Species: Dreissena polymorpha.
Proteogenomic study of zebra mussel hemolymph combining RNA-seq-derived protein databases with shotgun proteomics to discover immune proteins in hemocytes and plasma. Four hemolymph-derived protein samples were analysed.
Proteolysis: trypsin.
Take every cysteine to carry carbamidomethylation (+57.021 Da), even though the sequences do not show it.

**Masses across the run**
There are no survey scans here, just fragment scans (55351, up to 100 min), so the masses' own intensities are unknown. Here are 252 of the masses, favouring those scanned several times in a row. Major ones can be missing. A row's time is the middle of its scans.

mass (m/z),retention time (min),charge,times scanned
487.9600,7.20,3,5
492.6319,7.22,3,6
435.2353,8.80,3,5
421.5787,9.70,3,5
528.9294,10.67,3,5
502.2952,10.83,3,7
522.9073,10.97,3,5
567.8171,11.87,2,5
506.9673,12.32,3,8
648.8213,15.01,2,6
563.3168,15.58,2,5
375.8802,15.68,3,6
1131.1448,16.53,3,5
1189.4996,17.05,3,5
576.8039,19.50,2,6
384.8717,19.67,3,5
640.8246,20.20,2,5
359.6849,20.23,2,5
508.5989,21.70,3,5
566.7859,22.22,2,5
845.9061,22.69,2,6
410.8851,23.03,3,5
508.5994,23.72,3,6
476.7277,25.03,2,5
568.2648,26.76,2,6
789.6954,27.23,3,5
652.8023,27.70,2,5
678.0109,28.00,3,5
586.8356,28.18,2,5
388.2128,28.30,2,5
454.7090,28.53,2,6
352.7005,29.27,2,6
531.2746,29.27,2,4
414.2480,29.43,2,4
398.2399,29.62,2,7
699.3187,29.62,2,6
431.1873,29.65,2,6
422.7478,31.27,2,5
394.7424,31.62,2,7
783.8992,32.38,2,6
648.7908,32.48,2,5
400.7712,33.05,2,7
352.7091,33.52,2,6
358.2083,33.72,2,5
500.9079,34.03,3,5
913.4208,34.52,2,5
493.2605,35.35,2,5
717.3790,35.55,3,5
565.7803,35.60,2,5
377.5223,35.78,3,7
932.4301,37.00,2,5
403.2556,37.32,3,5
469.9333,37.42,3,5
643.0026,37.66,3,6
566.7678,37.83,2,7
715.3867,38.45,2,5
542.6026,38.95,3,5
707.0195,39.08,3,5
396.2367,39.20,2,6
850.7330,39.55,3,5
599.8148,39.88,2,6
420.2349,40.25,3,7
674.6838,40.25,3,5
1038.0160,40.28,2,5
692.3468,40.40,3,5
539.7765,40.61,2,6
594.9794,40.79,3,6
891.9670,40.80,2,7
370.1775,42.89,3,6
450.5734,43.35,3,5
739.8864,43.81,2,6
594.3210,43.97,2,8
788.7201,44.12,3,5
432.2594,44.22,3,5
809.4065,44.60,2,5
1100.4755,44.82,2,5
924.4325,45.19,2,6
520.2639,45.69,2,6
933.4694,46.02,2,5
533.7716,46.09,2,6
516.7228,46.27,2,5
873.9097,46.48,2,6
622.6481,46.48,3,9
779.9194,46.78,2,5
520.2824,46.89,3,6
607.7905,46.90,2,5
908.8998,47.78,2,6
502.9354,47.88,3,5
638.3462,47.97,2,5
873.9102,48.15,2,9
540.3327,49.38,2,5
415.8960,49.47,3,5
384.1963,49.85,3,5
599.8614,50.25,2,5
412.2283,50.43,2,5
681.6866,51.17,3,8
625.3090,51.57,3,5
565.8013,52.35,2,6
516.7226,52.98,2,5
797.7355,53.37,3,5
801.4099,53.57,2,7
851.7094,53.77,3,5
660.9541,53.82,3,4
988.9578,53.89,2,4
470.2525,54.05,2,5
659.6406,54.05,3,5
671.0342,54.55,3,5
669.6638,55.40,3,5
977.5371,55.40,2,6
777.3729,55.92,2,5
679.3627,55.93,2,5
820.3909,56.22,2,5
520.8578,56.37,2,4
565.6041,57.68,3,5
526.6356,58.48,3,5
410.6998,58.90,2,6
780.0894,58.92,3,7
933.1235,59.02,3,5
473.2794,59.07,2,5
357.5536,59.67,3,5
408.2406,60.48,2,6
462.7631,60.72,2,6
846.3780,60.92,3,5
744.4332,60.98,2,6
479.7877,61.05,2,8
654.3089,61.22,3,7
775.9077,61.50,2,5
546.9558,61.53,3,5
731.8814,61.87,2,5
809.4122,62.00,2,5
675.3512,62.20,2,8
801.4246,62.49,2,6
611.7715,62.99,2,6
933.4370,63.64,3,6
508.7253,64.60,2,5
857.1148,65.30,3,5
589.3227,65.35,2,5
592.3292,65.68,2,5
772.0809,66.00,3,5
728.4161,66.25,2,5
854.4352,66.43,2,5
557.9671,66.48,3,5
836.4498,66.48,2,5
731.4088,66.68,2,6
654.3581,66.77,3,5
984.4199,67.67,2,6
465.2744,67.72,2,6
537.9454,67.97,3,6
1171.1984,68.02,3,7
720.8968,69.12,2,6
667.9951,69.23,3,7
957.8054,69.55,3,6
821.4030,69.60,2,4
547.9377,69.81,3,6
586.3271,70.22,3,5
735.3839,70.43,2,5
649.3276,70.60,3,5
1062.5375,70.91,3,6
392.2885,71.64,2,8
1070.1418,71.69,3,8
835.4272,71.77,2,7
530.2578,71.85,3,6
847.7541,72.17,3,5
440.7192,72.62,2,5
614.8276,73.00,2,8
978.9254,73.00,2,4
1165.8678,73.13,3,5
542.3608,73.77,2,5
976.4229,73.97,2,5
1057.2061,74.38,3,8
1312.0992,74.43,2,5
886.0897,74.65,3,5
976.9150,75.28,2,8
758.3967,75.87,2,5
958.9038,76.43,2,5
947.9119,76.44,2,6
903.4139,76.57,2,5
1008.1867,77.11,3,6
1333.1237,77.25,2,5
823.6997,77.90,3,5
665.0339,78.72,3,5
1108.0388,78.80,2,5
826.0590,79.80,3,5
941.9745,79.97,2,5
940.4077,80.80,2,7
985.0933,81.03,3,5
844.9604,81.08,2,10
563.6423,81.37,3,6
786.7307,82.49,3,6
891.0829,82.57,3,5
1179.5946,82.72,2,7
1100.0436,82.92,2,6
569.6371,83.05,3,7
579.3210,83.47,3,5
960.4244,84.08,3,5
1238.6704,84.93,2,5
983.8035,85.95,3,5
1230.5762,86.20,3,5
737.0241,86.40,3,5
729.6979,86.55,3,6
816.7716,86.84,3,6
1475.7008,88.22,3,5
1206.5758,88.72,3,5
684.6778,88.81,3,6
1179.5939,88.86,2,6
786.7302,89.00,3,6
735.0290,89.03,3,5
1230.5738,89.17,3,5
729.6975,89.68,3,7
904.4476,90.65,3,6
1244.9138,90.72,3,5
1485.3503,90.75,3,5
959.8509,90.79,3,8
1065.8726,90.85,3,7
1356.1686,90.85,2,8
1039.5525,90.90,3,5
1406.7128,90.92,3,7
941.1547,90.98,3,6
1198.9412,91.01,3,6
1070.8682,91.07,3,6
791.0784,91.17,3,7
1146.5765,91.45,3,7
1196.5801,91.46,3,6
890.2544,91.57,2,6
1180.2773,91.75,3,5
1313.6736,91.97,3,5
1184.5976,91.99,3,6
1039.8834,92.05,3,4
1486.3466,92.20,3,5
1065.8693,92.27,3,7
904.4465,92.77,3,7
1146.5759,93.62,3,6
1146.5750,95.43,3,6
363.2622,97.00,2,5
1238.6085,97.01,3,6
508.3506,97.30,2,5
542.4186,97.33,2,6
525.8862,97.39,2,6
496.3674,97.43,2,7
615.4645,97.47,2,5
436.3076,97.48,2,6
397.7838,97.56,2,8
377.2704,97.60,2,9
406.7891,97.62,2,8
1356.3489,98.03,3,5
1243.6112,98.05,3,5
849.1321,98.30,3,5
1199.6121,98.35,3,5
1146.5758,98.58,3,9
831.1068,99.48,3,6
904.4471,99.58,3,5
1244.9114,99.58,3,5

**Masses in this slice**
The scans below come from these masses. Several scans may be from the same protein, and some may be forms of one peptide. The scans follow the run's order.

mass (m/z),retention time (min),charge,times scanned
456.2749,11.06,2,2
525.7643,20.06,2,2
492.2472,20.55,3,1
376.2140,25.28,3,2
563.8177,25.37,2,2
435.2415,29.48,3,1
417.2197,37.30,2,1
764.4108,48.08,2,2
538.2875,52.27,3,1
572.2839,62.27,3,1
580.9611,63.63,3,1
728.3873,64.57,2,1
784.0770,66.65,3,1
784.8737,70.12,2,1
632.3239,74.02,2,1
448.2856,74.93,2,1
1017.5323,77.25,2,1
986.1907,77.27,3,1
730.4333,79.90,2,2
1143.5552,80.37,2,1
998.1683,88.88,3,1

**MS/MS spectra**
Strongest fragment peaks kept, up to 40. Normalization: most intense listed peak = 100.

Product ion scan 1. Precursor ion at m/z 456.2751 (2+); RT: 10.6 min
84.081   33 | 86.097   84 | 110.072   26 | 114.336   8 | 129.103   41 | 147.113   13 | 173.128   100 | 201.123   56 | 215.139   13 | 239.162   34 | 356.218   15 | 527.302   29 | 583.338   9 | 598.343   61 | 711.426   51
Ranked matches:
1) SLLASHRK - strong
Peak identities:
- 84.08: immonium K-NH3
- 86.10: immonium L/I
- 110.07: immonium H
- 129.10: y1-H2O
- 147.11: y1
- 173.13: a2
- 201.12: b2
- 356.22: y6++
- 527.30: y4
- 598.34: y5
- 711.43: y6

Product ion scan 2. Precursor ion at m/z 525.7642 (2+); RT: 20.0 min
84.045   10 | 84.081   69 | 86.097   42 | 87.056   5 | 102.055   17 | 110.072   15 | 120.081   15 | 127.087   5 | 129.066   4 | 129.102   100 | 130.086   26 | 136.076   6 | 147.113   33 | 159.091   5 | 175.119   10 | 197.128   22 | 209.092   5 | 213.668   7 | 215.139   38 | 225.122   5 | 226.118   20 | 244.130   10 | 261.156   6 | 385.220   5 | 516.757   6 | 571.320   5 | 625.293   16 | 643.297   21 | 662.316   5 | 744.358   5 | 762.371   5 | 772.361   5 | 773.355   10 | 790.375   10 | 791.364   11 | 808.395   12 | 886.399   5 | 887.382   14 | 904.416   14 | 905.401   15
Ranked matches:
1) EIERDFNK - very strong
Peak identities:
- 84.05: immonium E-H2O
- 84.08: immonium K-NH3
- 86.10: immonium L/I
- 87.06: immonium N
- 102.06: a1
- 120.08: immonium F
- 129.10: y1-H2O
- 130.09: y1-NH3
- 147.11: y1
- 215.14: a2
- 225.12: b2-H2O
- 244.13: y2-NH3
- 261.16: y2
- 516.76: prec-H2O++
- 625.29: b5-H2O
- 772.36: b6-H2O
- 790.38: b6
- 791.36: y6-NH3
- 808.40: y6
- 886.40: b7-H2O
- 887.38: b7-NH3
- 904.42: b7

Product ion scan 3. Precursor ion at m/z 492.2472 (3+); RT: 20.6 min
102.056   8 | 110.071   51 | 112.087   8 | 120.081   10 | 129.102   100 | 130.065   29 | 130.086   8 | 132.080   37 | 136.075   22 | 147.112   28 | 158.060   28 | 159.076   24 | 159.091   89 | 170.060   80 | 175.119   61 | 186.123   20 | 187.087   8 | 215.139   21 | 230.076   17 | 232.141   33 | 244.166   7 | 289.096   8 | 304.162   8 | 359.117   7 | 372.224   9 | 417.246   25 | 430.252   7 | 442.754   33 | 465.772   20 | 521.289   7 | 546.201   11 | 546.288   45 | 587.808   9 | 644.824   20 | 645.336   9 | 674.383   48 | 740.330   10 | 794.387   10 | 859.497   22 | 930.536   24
Ranked matches:
1) WNDEAGKKEIER - very strong
Peak identities:
- 102.06: immonium E
- 112.09: immonium R-NH3
- 159.09: immonium W
- 175.12: y1
- 304.16: y2
- 359.12: internal NDE
- 417.25: y3
- 430.25: y7++
- 465.77: y8++
- 521.29: y9-H2O++
- 546.29: y4
- 587.81: y10++
- 644.82: y11++
- 674.38: y5
- 859.50: y7
- 930.54: y8

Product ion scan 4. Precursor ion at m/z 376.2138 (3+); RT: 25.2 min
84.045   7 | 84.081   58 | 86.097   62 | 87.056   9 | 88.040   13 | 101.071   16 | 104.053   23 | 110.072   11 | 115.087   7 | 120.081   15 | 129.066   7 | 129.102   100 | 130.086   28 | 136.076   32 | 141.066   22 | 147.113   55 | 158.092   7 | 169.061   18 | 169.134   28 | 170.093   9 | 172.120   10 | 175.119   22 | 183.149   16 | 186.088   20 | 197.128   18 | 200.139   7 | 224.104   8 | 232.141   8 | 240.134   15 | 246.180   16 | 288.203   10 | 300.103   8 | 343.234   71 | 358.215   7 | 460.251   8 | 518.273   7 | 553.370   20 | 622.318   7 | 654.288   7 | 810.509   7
Ranked matches:
1) ANMEKPIPVK - very strong
Peak identities:
- 84.05: immonium E-H2O
- 84.08: immonium K-NH3
- 86.10: immonium L/I
- 87.06: immonium N
- 104.05: immonium M
- 129.10: y1-H2O
- 130.09: y1-NH3
- 147.11: y1
- 158.09: a2
- 169.06: b2-NH3
- 169.13: internal PV-CO
- 172.12: y3++
- 186.09: b2
- 197.13: internal PV
- 246.18: y2
- 300.10: b3-NH3
- 343.23: y3
- 553.37: y5
- 654.29: b6-NH3
- 810.51: y7

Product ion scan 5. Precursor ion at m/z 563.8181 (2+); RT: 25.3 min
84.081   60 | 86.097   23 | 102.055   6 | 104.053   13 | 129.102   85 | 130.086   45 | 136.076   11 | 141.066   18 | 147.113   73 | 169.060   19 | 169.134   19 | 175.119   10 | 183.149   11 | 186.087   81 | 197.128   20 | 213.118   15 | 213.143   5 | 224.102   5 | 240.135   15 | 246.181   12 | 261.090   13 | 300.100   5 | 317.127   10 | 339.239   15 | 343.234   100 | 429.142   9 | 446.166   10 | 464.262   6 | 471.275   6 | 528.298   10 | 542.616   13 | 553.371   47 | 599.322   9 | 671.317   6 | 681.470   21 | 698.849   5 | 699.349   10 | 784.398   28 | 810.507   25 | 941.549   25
The same neutral mass as scan 4, at another charge and at about the same time. Recurring here: that scan's b2, y1, y2, y3, y5 and y7.
Ranked matches:
1) ANMEKPIPVK - very strong
Peak identities:
- 84.08: immonium K-NH3
- 86.10: immonium L/I
- 102.06: immonium E
- 104.05: immonium M
- 129.10: y1-H2O
- 130.09: y1-NH3
- 147.11: y1
- 169.06: b2-NH3
- 169.13: internal PV-CO
- 186.09: b2
- 197.13: internal PV
- 246.18: y2
- 261.09: internal ME
- 300.10: b3-NH3
- 317.13: b3
- 339.24: internal KPI
- 343.23: y3
- 429.14: b4-NH3
- 446.17: b4
- 471.28: y8++
- 528.30: y9++
- 553.37: y5
- 671.32: b6
- 681.47: y6
- 784.40: b7
- 810.51: y7
- 941.55: y8

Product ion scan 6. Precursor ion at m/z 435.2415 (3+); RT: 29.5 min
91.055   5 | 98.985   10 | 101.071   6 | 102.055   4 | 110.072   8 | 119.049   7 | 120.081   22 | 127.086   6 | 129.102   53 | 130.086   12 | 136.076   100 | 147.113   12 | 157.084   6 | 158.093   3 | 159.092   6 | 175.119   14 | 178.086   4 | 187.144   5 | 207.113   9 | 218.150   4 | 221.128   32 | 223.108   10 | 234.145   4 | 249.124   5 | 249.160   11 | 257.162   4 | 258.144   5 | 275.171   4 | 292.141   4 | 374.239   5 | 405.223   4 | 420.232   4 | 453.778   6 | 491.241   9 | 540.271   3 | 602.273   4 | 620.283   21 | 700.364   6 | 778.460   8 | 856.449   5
Ranked matches:
1) YSFKGPHIVQK - very strong
Peak identities:
- 101.07: immonium Q
- 110.07: immonium H
- 120.08: immonium F
- 129.10: y1-H2O
- 130.09: y1-NH3
- 136.08: immonium Y
- 147.11: y1
- 223.11: a2
- 257.16: y2-H2O
- 258.14: y2-NH3
- 275.17: y2
- 292.14: internal GPH
- 374.24: y3
- 405.22: internal GPHI
- 420.23: internal KGPH
- 453.78: y8++
- 778.46: y7

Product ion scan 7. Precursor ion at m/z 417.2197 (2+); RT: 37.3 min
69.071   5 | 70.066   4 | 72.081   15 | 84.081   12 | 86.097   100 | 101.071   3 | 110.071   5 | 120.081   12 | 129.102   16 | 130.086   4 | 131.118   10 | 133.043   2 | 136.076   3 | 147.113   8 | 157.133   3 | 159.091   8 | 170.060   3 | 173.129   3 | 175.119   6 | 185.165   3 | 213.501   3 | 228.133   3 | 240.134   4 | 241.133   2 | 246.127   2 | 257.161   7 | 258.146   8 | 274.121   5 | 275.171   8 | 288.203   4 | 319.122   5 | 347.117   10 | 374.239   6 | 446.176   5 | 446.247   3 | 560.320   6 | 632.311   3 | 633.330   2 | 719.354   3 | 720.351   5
Ranked matches: none found

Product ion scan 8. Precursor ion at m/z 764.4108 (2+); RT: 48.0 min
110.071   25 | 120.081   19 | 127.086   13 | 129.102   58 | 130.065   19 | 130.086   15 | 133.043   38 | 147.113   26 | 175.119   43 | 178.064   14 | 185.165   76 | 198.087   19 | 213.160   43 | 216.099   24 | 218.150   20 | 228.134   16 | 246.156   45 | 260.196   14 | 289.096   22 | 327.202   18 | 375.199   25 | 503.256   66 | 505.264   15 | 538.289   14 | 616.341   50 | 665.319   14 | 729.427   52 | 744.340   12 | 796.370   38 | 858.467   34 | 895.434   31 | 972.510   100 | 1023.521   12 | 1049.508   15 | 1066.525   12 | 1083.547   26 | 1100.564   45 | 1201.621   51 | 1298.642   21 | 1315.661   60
Ranked matches:
1) VLNTQNELIQEAR - very strong
Peak identities:
- 175.12: y1
- 185.17: a2
- 198.09: internal NT-H2O
- 213.16: b2
- 216.10: internal NT
- 228.13: internal LN
- 246.16: y2
- 327.20: b3
- 375.20: y3
- 503.26: y4
- 616.34: y5
- 729.43: y6
- 858.47: y7
- 972.51: y8
- 1083.55: y9-NH3
- 1100.56: y9
- 1201.62: y10
- 1298.64: y11-NH3
- 1315.66: y11

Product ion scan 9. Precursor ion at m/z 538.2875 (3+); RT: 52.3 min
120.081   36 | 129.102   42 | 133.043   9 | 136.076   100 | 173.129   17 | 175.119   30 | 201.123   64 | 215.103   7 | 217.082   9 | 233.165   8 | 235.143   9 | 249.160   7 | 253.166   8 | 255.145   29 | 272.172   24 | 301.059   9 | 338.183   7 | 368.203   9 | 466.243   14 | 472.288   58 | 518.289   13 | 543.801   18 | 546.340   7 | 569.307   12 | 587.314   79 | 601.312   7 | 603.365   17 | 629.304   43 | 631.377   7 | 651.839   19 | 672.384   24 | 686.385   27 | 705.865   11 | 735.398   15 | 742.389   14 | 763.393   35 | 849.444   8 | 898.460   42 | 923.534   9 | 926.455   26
Ranked matches: no reliable match

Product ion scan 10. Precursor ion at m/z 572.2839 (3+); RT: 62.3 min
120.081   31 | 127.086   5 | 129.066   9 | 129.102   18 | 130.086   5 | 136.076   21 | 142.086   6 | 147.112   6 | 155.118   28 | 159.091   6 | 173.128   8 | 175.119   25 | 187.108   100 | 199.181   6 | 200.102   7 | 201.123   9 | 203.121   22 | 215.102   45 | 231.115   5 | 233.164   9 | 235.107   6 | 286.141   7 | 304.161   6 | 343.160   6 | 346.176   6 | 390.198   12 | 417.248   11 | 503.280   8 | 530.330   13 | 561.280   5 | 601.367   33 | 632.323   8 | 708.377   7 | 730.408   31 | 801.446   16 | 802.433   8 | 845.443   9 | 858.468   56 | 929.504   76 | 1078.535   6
Ranked matches:
1) VMYSLFEHNFK[Carbamyl]TR - weak
Peak identities:
- 120.08: immonium F
- 136.08: immonium Y
- 175.12: y1
- 203.12: a2
- 231.12: b2
- 346.18: y5-NH3++
- 561.28: y8++
- 708.38: y5
- 845.44: y6

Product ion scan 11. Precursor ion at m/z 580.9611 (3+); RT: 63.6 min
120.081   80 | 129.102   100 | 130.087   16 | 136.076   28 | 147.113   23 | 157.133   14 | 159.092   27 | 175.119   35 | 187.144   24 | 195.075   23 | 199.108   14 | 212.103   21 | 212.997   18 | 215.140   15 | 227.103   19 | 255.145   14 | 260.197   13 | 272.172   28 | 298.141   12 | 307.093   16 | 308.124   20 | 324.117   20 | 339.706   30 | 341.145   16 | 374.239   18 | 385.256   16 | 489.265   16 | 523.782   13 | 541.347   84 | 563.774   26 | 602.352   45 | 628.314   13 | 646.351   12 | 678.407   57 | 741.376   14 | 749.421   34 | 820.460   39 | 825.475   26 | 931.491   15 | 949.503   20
Ranked matches:
1) KLEDEDWFHGVLPR - very strong
Peak identities:
- 120.08: immonium F
- 159.09: immonium W
- 175.12: y1
- 255.15: y2-NH3
- 272.17: y2
- 339.71: y6++
- 385.26: y3
- 541.35: y5
- 628.31: y10++
- 678.41: y6
- 825.48: y7

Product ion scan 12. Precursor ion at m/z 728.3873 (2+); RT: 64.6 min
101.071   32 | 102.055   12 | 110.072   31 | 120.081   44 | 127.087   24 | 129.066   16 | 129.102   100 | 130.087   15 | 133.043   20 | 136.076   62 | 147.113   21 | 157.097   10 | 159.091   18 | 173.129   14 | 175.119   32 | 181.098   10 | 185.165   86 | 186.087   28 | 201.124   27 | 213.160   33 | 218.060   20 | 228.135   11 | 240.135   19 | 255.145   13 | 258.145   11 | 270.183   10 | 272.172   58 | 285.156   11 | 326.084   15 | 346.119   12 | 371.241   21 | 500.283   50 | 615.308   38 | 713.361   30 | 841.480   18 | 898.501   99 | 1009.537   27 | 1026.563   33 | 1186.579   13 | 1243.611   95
Ranked matches:
1) LVGCQGLLDEVPR - very strong
Peak identities:
- 101.07: immonium Q
- 102.06: immonium E
- 129.10: internal VG-CO
- 133.04: immonium C(cam)
- 157.10: internal VG
- 175.12: y1
- 185.17: a2
- 186.09: internal QG
- 213.16: b2
- 218.06: internal GC
- 255.15: y2-NH3
- 270.18: b3
- 272.17: y2
- 346.12: internal GCQ
- 371.24: y3
- 500.28: y4
- 615.31: y5
- 841.48: y7
- 898.50: y8
- 1009.54: y9-NH3
- 1026.56: y9
- 1186.58: y10
- 1243.61: y11

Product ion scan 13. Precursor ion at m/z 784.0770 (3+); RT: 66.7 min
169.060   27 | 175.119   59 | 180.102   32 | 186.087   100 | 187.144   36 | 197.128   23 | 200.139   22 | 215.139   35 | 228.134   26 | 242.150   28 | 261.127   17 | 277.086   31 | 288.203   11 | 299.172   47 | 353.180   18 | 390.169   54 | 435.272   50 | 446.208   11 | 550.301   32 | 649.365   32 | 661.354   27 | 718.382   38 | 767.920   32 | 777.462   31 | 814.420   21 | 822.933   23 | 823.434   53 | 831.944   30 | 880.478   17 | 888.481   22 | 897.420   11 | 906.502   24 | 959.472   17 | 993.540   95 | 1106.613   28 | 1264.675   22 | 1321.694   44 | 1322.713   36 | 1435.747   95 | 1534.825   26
Ranked matches:
1) ANIM[Oxidation]EIQVNGGTISEKVDFIR - very strong
Peak identities:
- 169.06: b2-NH3
- 175.12: y1
- 186.09: b2
- 187.14: internal TI-CO
- 197.13: internal TI-H2O
- 200.14: internal NI-CO
- 215.14: internal TI
- 228.13: internal NI
- 242.15: internal IQ
- 261.13: internal IM[Oxidation]
- 277.09: internal M[Oxidation]E
- 288.20: y2
- 299.17: b3
- 390.17: internal IM[Oxidation]E
- 435.27: y3
- 446.21: b4
- 550.30: y4
- 649.37: y5
- 661.35: y12++
- 718.38: y13++
- 767.92: y14++
- 777.46: y6
- 822.93: y15-H2O++
- 823.43: y15-NH3++
- 831.94: y15++
- 888.48: y16++
- 906.50: y7
- 993.54: y8
- 1106.61: y9
- 1264.68: y11
- 1321.69: y12
- 1435.75: y13
- 1534.83: y14

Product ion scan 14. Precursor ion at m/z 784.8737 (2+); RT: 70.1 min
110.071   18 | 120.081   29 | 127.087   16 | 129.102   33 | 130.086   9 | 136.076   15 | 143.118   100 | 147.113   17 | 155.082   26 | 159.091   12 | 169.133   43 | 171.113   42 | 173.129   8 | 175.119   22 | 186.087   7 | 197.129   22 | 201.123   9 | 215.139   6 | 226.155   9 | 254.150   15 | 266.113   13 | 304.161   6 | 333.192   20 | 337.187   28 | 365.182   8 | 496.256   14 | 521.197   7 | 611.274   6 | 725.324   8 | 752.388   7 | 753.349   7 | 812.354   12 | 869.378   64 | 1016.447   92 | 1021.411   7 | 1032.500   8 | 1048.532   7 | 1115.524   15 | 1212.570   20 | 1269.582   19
Ranked matches:
1) GIEGPVFGSNDYWK - very strong
Peak identities:
- 120.08: immonium F
- 127.09: internal GP-CO
- 129.10: y1-H2O
- 130.09: y1-NH3
- 136.08: immonium Y
- 143.12: a2
- 147.11: y1
- 155.08: internal GP
- 159.09: immonium W
- 169.13: internal PV-CO
- 171.11: b2
- 197.13: internal PV
- 254.15: internal GPV
- 333.19: y2
- 496.26: y3
- 725.32: y5
- 812.35: y6
- 869.38: y7
- 1016.45: y8
- 1115.52: y9
- 1212.57: y10
- 1269.58: y11

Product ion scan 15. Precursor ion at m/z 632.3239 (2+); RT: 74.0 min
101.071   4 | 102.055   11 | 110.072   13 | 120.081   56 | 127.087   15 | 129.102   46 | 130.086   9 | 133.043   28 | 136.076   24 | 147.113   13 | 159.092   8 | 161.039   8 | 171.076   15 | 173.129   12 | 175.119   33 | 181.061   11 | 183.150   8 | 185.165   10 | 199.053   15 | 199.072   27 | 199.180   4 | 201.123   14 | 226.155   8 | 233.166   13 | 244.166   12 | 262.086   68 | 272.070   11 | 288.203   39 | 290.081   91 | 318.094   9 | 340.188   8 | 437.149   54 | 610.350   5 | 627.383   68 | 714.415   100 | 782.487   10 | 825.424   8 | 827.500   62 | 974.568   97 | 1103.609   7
Ranked matches:
1) CEFLSPLELR - very strong
Peak identities:
- 102.06: immonium E
- 120.08: immonium F
- 133.04: a1
- 173.13: internal LS-CO
- 175.12: y1
- 201.12: internal LS
- 262.09: a2
- 272.07: b2-H2O
- 288.20: y2
- 290.08: b2
- 340.19: internal PLE
- 437.15: b3
- 627.38: y5
- 714.42: y6
- 827.50: y7
- 974.57: y8
- 1103.61: y9

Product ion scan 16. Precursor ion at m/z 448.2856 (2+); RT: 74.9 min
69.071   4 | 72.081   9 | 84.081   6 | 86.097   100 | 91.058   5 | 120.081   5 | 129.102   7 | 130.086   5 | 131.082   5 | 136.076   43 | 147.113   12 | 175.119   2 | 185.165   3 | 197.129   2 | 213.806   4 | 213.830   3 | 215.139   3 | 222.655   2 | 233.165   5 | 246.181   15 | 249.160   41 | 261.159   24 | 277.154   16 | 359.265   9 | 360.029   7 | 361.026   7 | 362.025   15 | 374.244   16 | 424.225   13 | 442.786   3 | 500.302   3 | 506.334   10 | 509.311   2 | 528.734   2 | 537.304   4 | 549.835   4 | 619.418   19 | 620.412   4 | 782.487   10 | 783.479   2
Ranked matches:
1) IYLFLVK - very strong
Peak identities:
- 72.08: immonium V
- 84.08: immonium K-NH3
- 86.10: immonium L/I
- 120.08: immonium F
- 129.10: y1-H2O
- 130.09: y1-NH3
- 136.08: immonium Y
- 147.11: y1
- 233.17: internal LF-CO
- 246.18: y2
- 249.16: a2
- 261.16: internal LF
- 277.15: b2
- 359.27: y3
- 374.24: internal LFL
- 424.23: internal YLF
- 506.33: y4
- 509.31: a4
- 537.30: b4
- 619.42: y5
- 782.49: y6

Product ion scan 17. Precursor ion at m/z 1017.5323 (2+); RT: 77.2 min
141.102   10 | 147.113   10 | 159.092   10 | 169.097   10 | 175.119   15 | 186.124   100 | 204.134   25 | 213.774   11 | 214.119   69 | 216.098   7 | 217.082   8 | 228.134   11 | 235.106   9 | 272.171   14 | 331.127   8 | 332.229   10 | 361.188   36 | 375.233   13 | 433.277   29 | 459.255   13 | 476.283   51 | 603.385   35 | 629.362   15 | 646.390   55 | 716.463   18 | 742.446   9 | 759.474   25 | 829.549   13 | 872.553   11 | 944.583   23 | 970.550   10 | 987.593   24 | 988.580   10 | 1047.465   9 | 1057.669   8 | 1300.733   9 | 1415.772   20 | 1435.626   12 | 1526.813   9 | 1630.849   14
Ranked matches: none found

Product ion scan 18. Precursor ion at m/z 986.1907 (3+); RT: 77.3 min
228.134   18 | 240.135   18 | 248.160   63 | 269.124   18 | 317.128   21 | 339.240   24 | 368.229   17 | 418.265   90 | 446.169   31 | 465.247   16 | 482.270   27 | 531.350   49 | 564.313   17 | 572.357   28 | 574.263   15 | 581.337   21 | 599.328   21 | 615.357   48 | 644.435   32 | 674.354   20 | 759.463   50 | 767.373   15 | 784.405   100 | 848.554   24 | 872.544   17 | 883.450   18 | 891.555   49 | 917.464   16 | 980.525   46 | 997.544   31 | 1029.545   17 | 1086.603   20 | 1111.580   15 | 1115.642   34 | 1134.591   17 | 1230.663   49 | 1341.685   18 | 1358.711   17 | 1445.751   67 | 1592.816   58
Compared with scan 5, the neutral mass is about 1829.93 Da heavier. Shared peaks include scan 5's b3, b4 and b7.
Ranked matches:
1) ANMEKPIPVK[Carbamyl]NVFSQDENIDIIGITK - strong
Peak identities:
- 228.13: internal NI
- 248.16: y2
- 317.13: b3
- 339.24: internal KPI
- 368.23: internal PVK[Carbamyl]
- 418.27: y4
- 446.17: b4
- 482.27: internal PVK[Carbamyl]N
- 531.35: y5
- 574.26: b5
- 581.34: internal PVK[Carbamyl]NV
- 644.44: y6
- 674.35: b12-NH3++
- 759.46: y7
- 767.37: b7-NH3
- 784.41: b7
- 872.54: y8
- 980.53: b9
- 1029.55: y18-H2O++
- 1115.64: y10
- 1134.59: b10-NH3
- 1230.66: y11
- 1341.69: y12-NH3
- 1358.71: y12
- 1445.75: y13
- 1592.82: y14

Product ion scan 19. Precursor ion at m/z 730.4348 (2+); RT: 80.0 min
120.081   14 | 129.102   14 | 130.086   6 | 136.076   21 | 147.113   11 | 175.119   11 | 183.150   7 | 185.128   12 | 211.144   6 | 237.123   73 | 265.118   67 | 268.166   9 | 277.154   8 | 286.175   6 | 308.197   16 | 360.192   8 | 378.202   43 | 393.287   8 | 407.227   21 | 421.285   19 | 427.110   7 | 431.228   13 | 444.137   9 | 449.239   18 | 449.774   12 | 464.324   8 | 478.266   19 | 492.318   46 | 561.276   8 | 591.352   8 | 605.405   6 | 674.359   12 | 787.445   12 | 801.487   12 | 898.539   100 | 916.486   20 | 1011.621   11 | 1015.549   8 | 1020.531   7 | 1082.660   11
Ranked matches:
1) TYLALPPIIAPYK - very strong
Peak identities:
- 129.10: y1-H2O
- 130.09: y1-NH3
- 136.08: immonium Y
- 147.11: y1
- 183.15: internal LP-CO
- 185.13: internal LA
- 211.14: internal LP
- 237.12: a2
- 265.12: b2
- 277.15: internal YL
- 308.20: internal LPP
- 360.19: b3-H2O
- 378.20: b3
- 407.23: y3
- 431.23: b4-H2O
- 449.24: b4
- 449.77: y8++
- 478.27: y4
- 492.32: internal PPIIA
- 591.35: y5
- 801.49: y7
- 898.54: y8
- 1011.62: y9
- 1082.66: y10

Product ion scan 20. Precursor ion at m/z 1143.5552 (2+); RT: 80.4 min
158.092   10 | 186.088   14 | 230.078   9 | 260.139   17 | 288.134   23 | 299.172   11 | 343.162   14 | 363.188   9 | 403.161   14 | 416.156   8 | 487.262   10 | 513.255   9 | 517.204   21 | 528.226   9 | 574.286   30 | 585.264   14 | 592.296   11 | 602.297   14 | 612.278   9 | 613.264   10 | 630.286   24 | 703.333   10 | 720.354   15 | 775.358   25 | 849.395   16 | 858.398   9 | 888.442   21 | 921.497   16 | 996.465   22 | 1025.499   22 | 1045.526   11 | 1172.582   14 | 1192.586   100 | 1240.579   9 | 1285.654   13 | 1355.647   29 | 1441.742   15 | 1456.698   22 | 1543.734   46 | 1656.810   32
Ranked matches:
1) TWDNILSTYPVFEQQESTK - very strong
Peak identities:
- 230.08: internal DN
- 260.14: a2
- 288.13: b2
- 343.16: internal DNI
- 403.16: b3
- 416.16: internal WDN
- 517.20: b4
- 574.29: y5-H2O
- 592.30: y5
- 602.30: a5
- 612.28: b5-H2O
- 613.26: b5-NH3
- 630.29: b5
- 703.33: y6-NH3
- 720.35: y6
- 849.40: y7
- 996.47: y8
- 1192.59: y10
- 1355.65: y11
- 1456.70: y12
- 1543.73: y13
- 1656.81: y14

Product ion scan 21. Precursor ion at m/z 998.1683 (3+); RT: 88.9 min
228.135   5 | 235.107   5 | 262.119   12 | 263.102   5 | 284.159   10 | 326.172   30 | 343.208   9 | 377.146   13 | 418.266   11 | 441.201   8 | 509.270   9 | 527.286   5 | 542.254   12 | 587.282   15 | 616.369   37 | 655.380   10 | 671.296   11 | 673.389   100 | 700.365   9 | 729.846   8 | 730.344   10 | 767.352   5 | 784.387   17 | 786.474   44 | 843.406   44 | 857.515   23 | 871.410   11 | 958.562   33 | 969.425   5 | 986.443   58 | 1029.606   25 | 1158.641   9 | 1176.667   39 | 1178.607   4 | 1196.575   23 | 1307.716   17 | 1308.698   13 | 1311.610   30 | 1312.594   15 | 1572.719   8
Ranked matches:
1) SPVTGNDISDPIDFNLMFATAIGPTGTLK - very strong
Peak identities:
- 228.14: internal NL
- 235.11: internal DF-CO
- 262.12: internal FN
- 263.10: internal DF
- 284.16: b3
- 326.17: internal DPI
- 377.15: internal DFN
- 418.27: y4
- 441.20: internal DPID
- 587.28: internal PIDFN
- 616.37: y6
- 655.38: y7-H2O
- 671.30: b7
- 673.39: y7
- 700.37: internal PIDFNL
- 767.35: b8-NH3
- 784.39: b8
- 786.47: y8
- 857.52: y9
- 871.41: b9
- 958.56: y10
- 969.43: b10-NH3
- 986.44: b10
- 1029.61: y11
- 1158.64: y12-H2O
- 1176.67: y12
- 1196.58: b12
- 1307.72: y13
- 1311.61: b13
- 1572.72: b15

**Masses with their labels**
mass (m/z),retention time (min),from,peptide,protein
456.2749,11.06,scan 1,SLLASHRK,Ribosomal protein L3 (A0A9D4LP06)
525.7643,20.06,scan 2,EIERDFNK,Ribosomal protein L3 (A0A9D4LP06)
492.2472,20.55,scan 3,WNDEAGKKEIER,Ribosomal protein L3 (A0A9D4LP06)
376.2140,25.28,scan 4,ANMEKPIPVK,Ribosomal protein L3 (A0A9D4LP06)
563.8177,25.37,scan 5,ANMEKPIPVK,Ribosomal protein L3 (A0A9D4LP06)
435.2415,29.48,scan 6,YSFKGPHIVQK,L-type lectin-like domain-containing protein (A0A9D4JGT0)
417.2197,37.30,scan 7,unlabelled,-
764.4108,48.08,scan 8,VLNTQNELIQEAR,L-type lectin-like domain-containing protein (A0A9D4JGT0)
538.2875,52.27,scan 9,unlabelled,-
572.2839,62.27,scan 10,VMYSLFEHNFK[Carbamyl]TR (only a guess),"glycine--tRNA ligase (A0A9D4C2M6), if the peptide is right"
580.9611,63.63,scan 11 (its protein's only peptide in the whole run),KLEDEDWFHGVLPR,SH2 domain-containing protein (A0A9D4IST2) (rests on one peptide)
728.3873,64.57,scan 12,LVGCQGLLDEVPR,protein kinase C (A0A9D4EHH7)
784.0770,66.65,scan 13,ANIM[Oxidation]EIQVNGGTISEKVDFIR,Ribosomal protein L3 (A0A9D4LP06)
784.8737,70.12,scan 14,GIEGPVFGSNDYWK,L-type lectin-like domain-containing protein (A0A9D4JGT0)
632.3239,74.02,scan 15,CEFLSPLELR,protein kinase C (A0A9D4EHH7)
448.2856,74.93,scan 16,IYLFLVK,glycine--tRNA ligase (A0A9D4C2M6)
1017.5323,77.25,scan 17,unlabelled,-
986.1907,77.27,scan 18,ANMEKPIPVK[Carbamyl]NVFSQDENIDIIGITK,Ribosomal protein L3 (A0A9D4LP06)
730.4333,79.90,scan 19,TYLALPPIIAPYK,glycine--tRNA ligase (A0A9D4C2M6)
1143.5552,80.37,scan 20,TWDNILSTYPVFEQQESTK,glycine--tRNA ligase (A0A9D4C2M6)
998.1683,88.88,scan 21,SPVTGNDISDPIDFNLMFATAIGPTGTLK,glycine--tRNA ligase (A0A9D4C2M6)

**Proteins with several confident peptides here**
- Scans 1, 2, 3, 4, 5, 13 and 18: 6 peptides of Ribosomal protein L3 (DPMN_024036, A0A9D4LP06). These scans cover residues 137-152, 178-224 and 350-357 of its 403 residues.
- Scans 6, 8 and 14: 3 peptides of L-type lectin-like domain-containing protein (DPMN_140559, A0A9D4JGT0). These scans cover residues 28-38, 110-123 and 384-396 of its 509 residues.
- Scans 12 and 15: 2 peptides of protein kinase C (DPMN_157110, A0A9D4EHH7). These scans cover residues 193-202 and 319-331 of its 982 residues.
- Scans 16, 19, 20 and 21: 4 peptides of glycine--tRNA ligase (DPMN_058679, A0A9D4C2M6). These scans cover residues 75-103, 224-230, 427-439 and 538-556 of its 556 residues. Scan 10 may belong here too.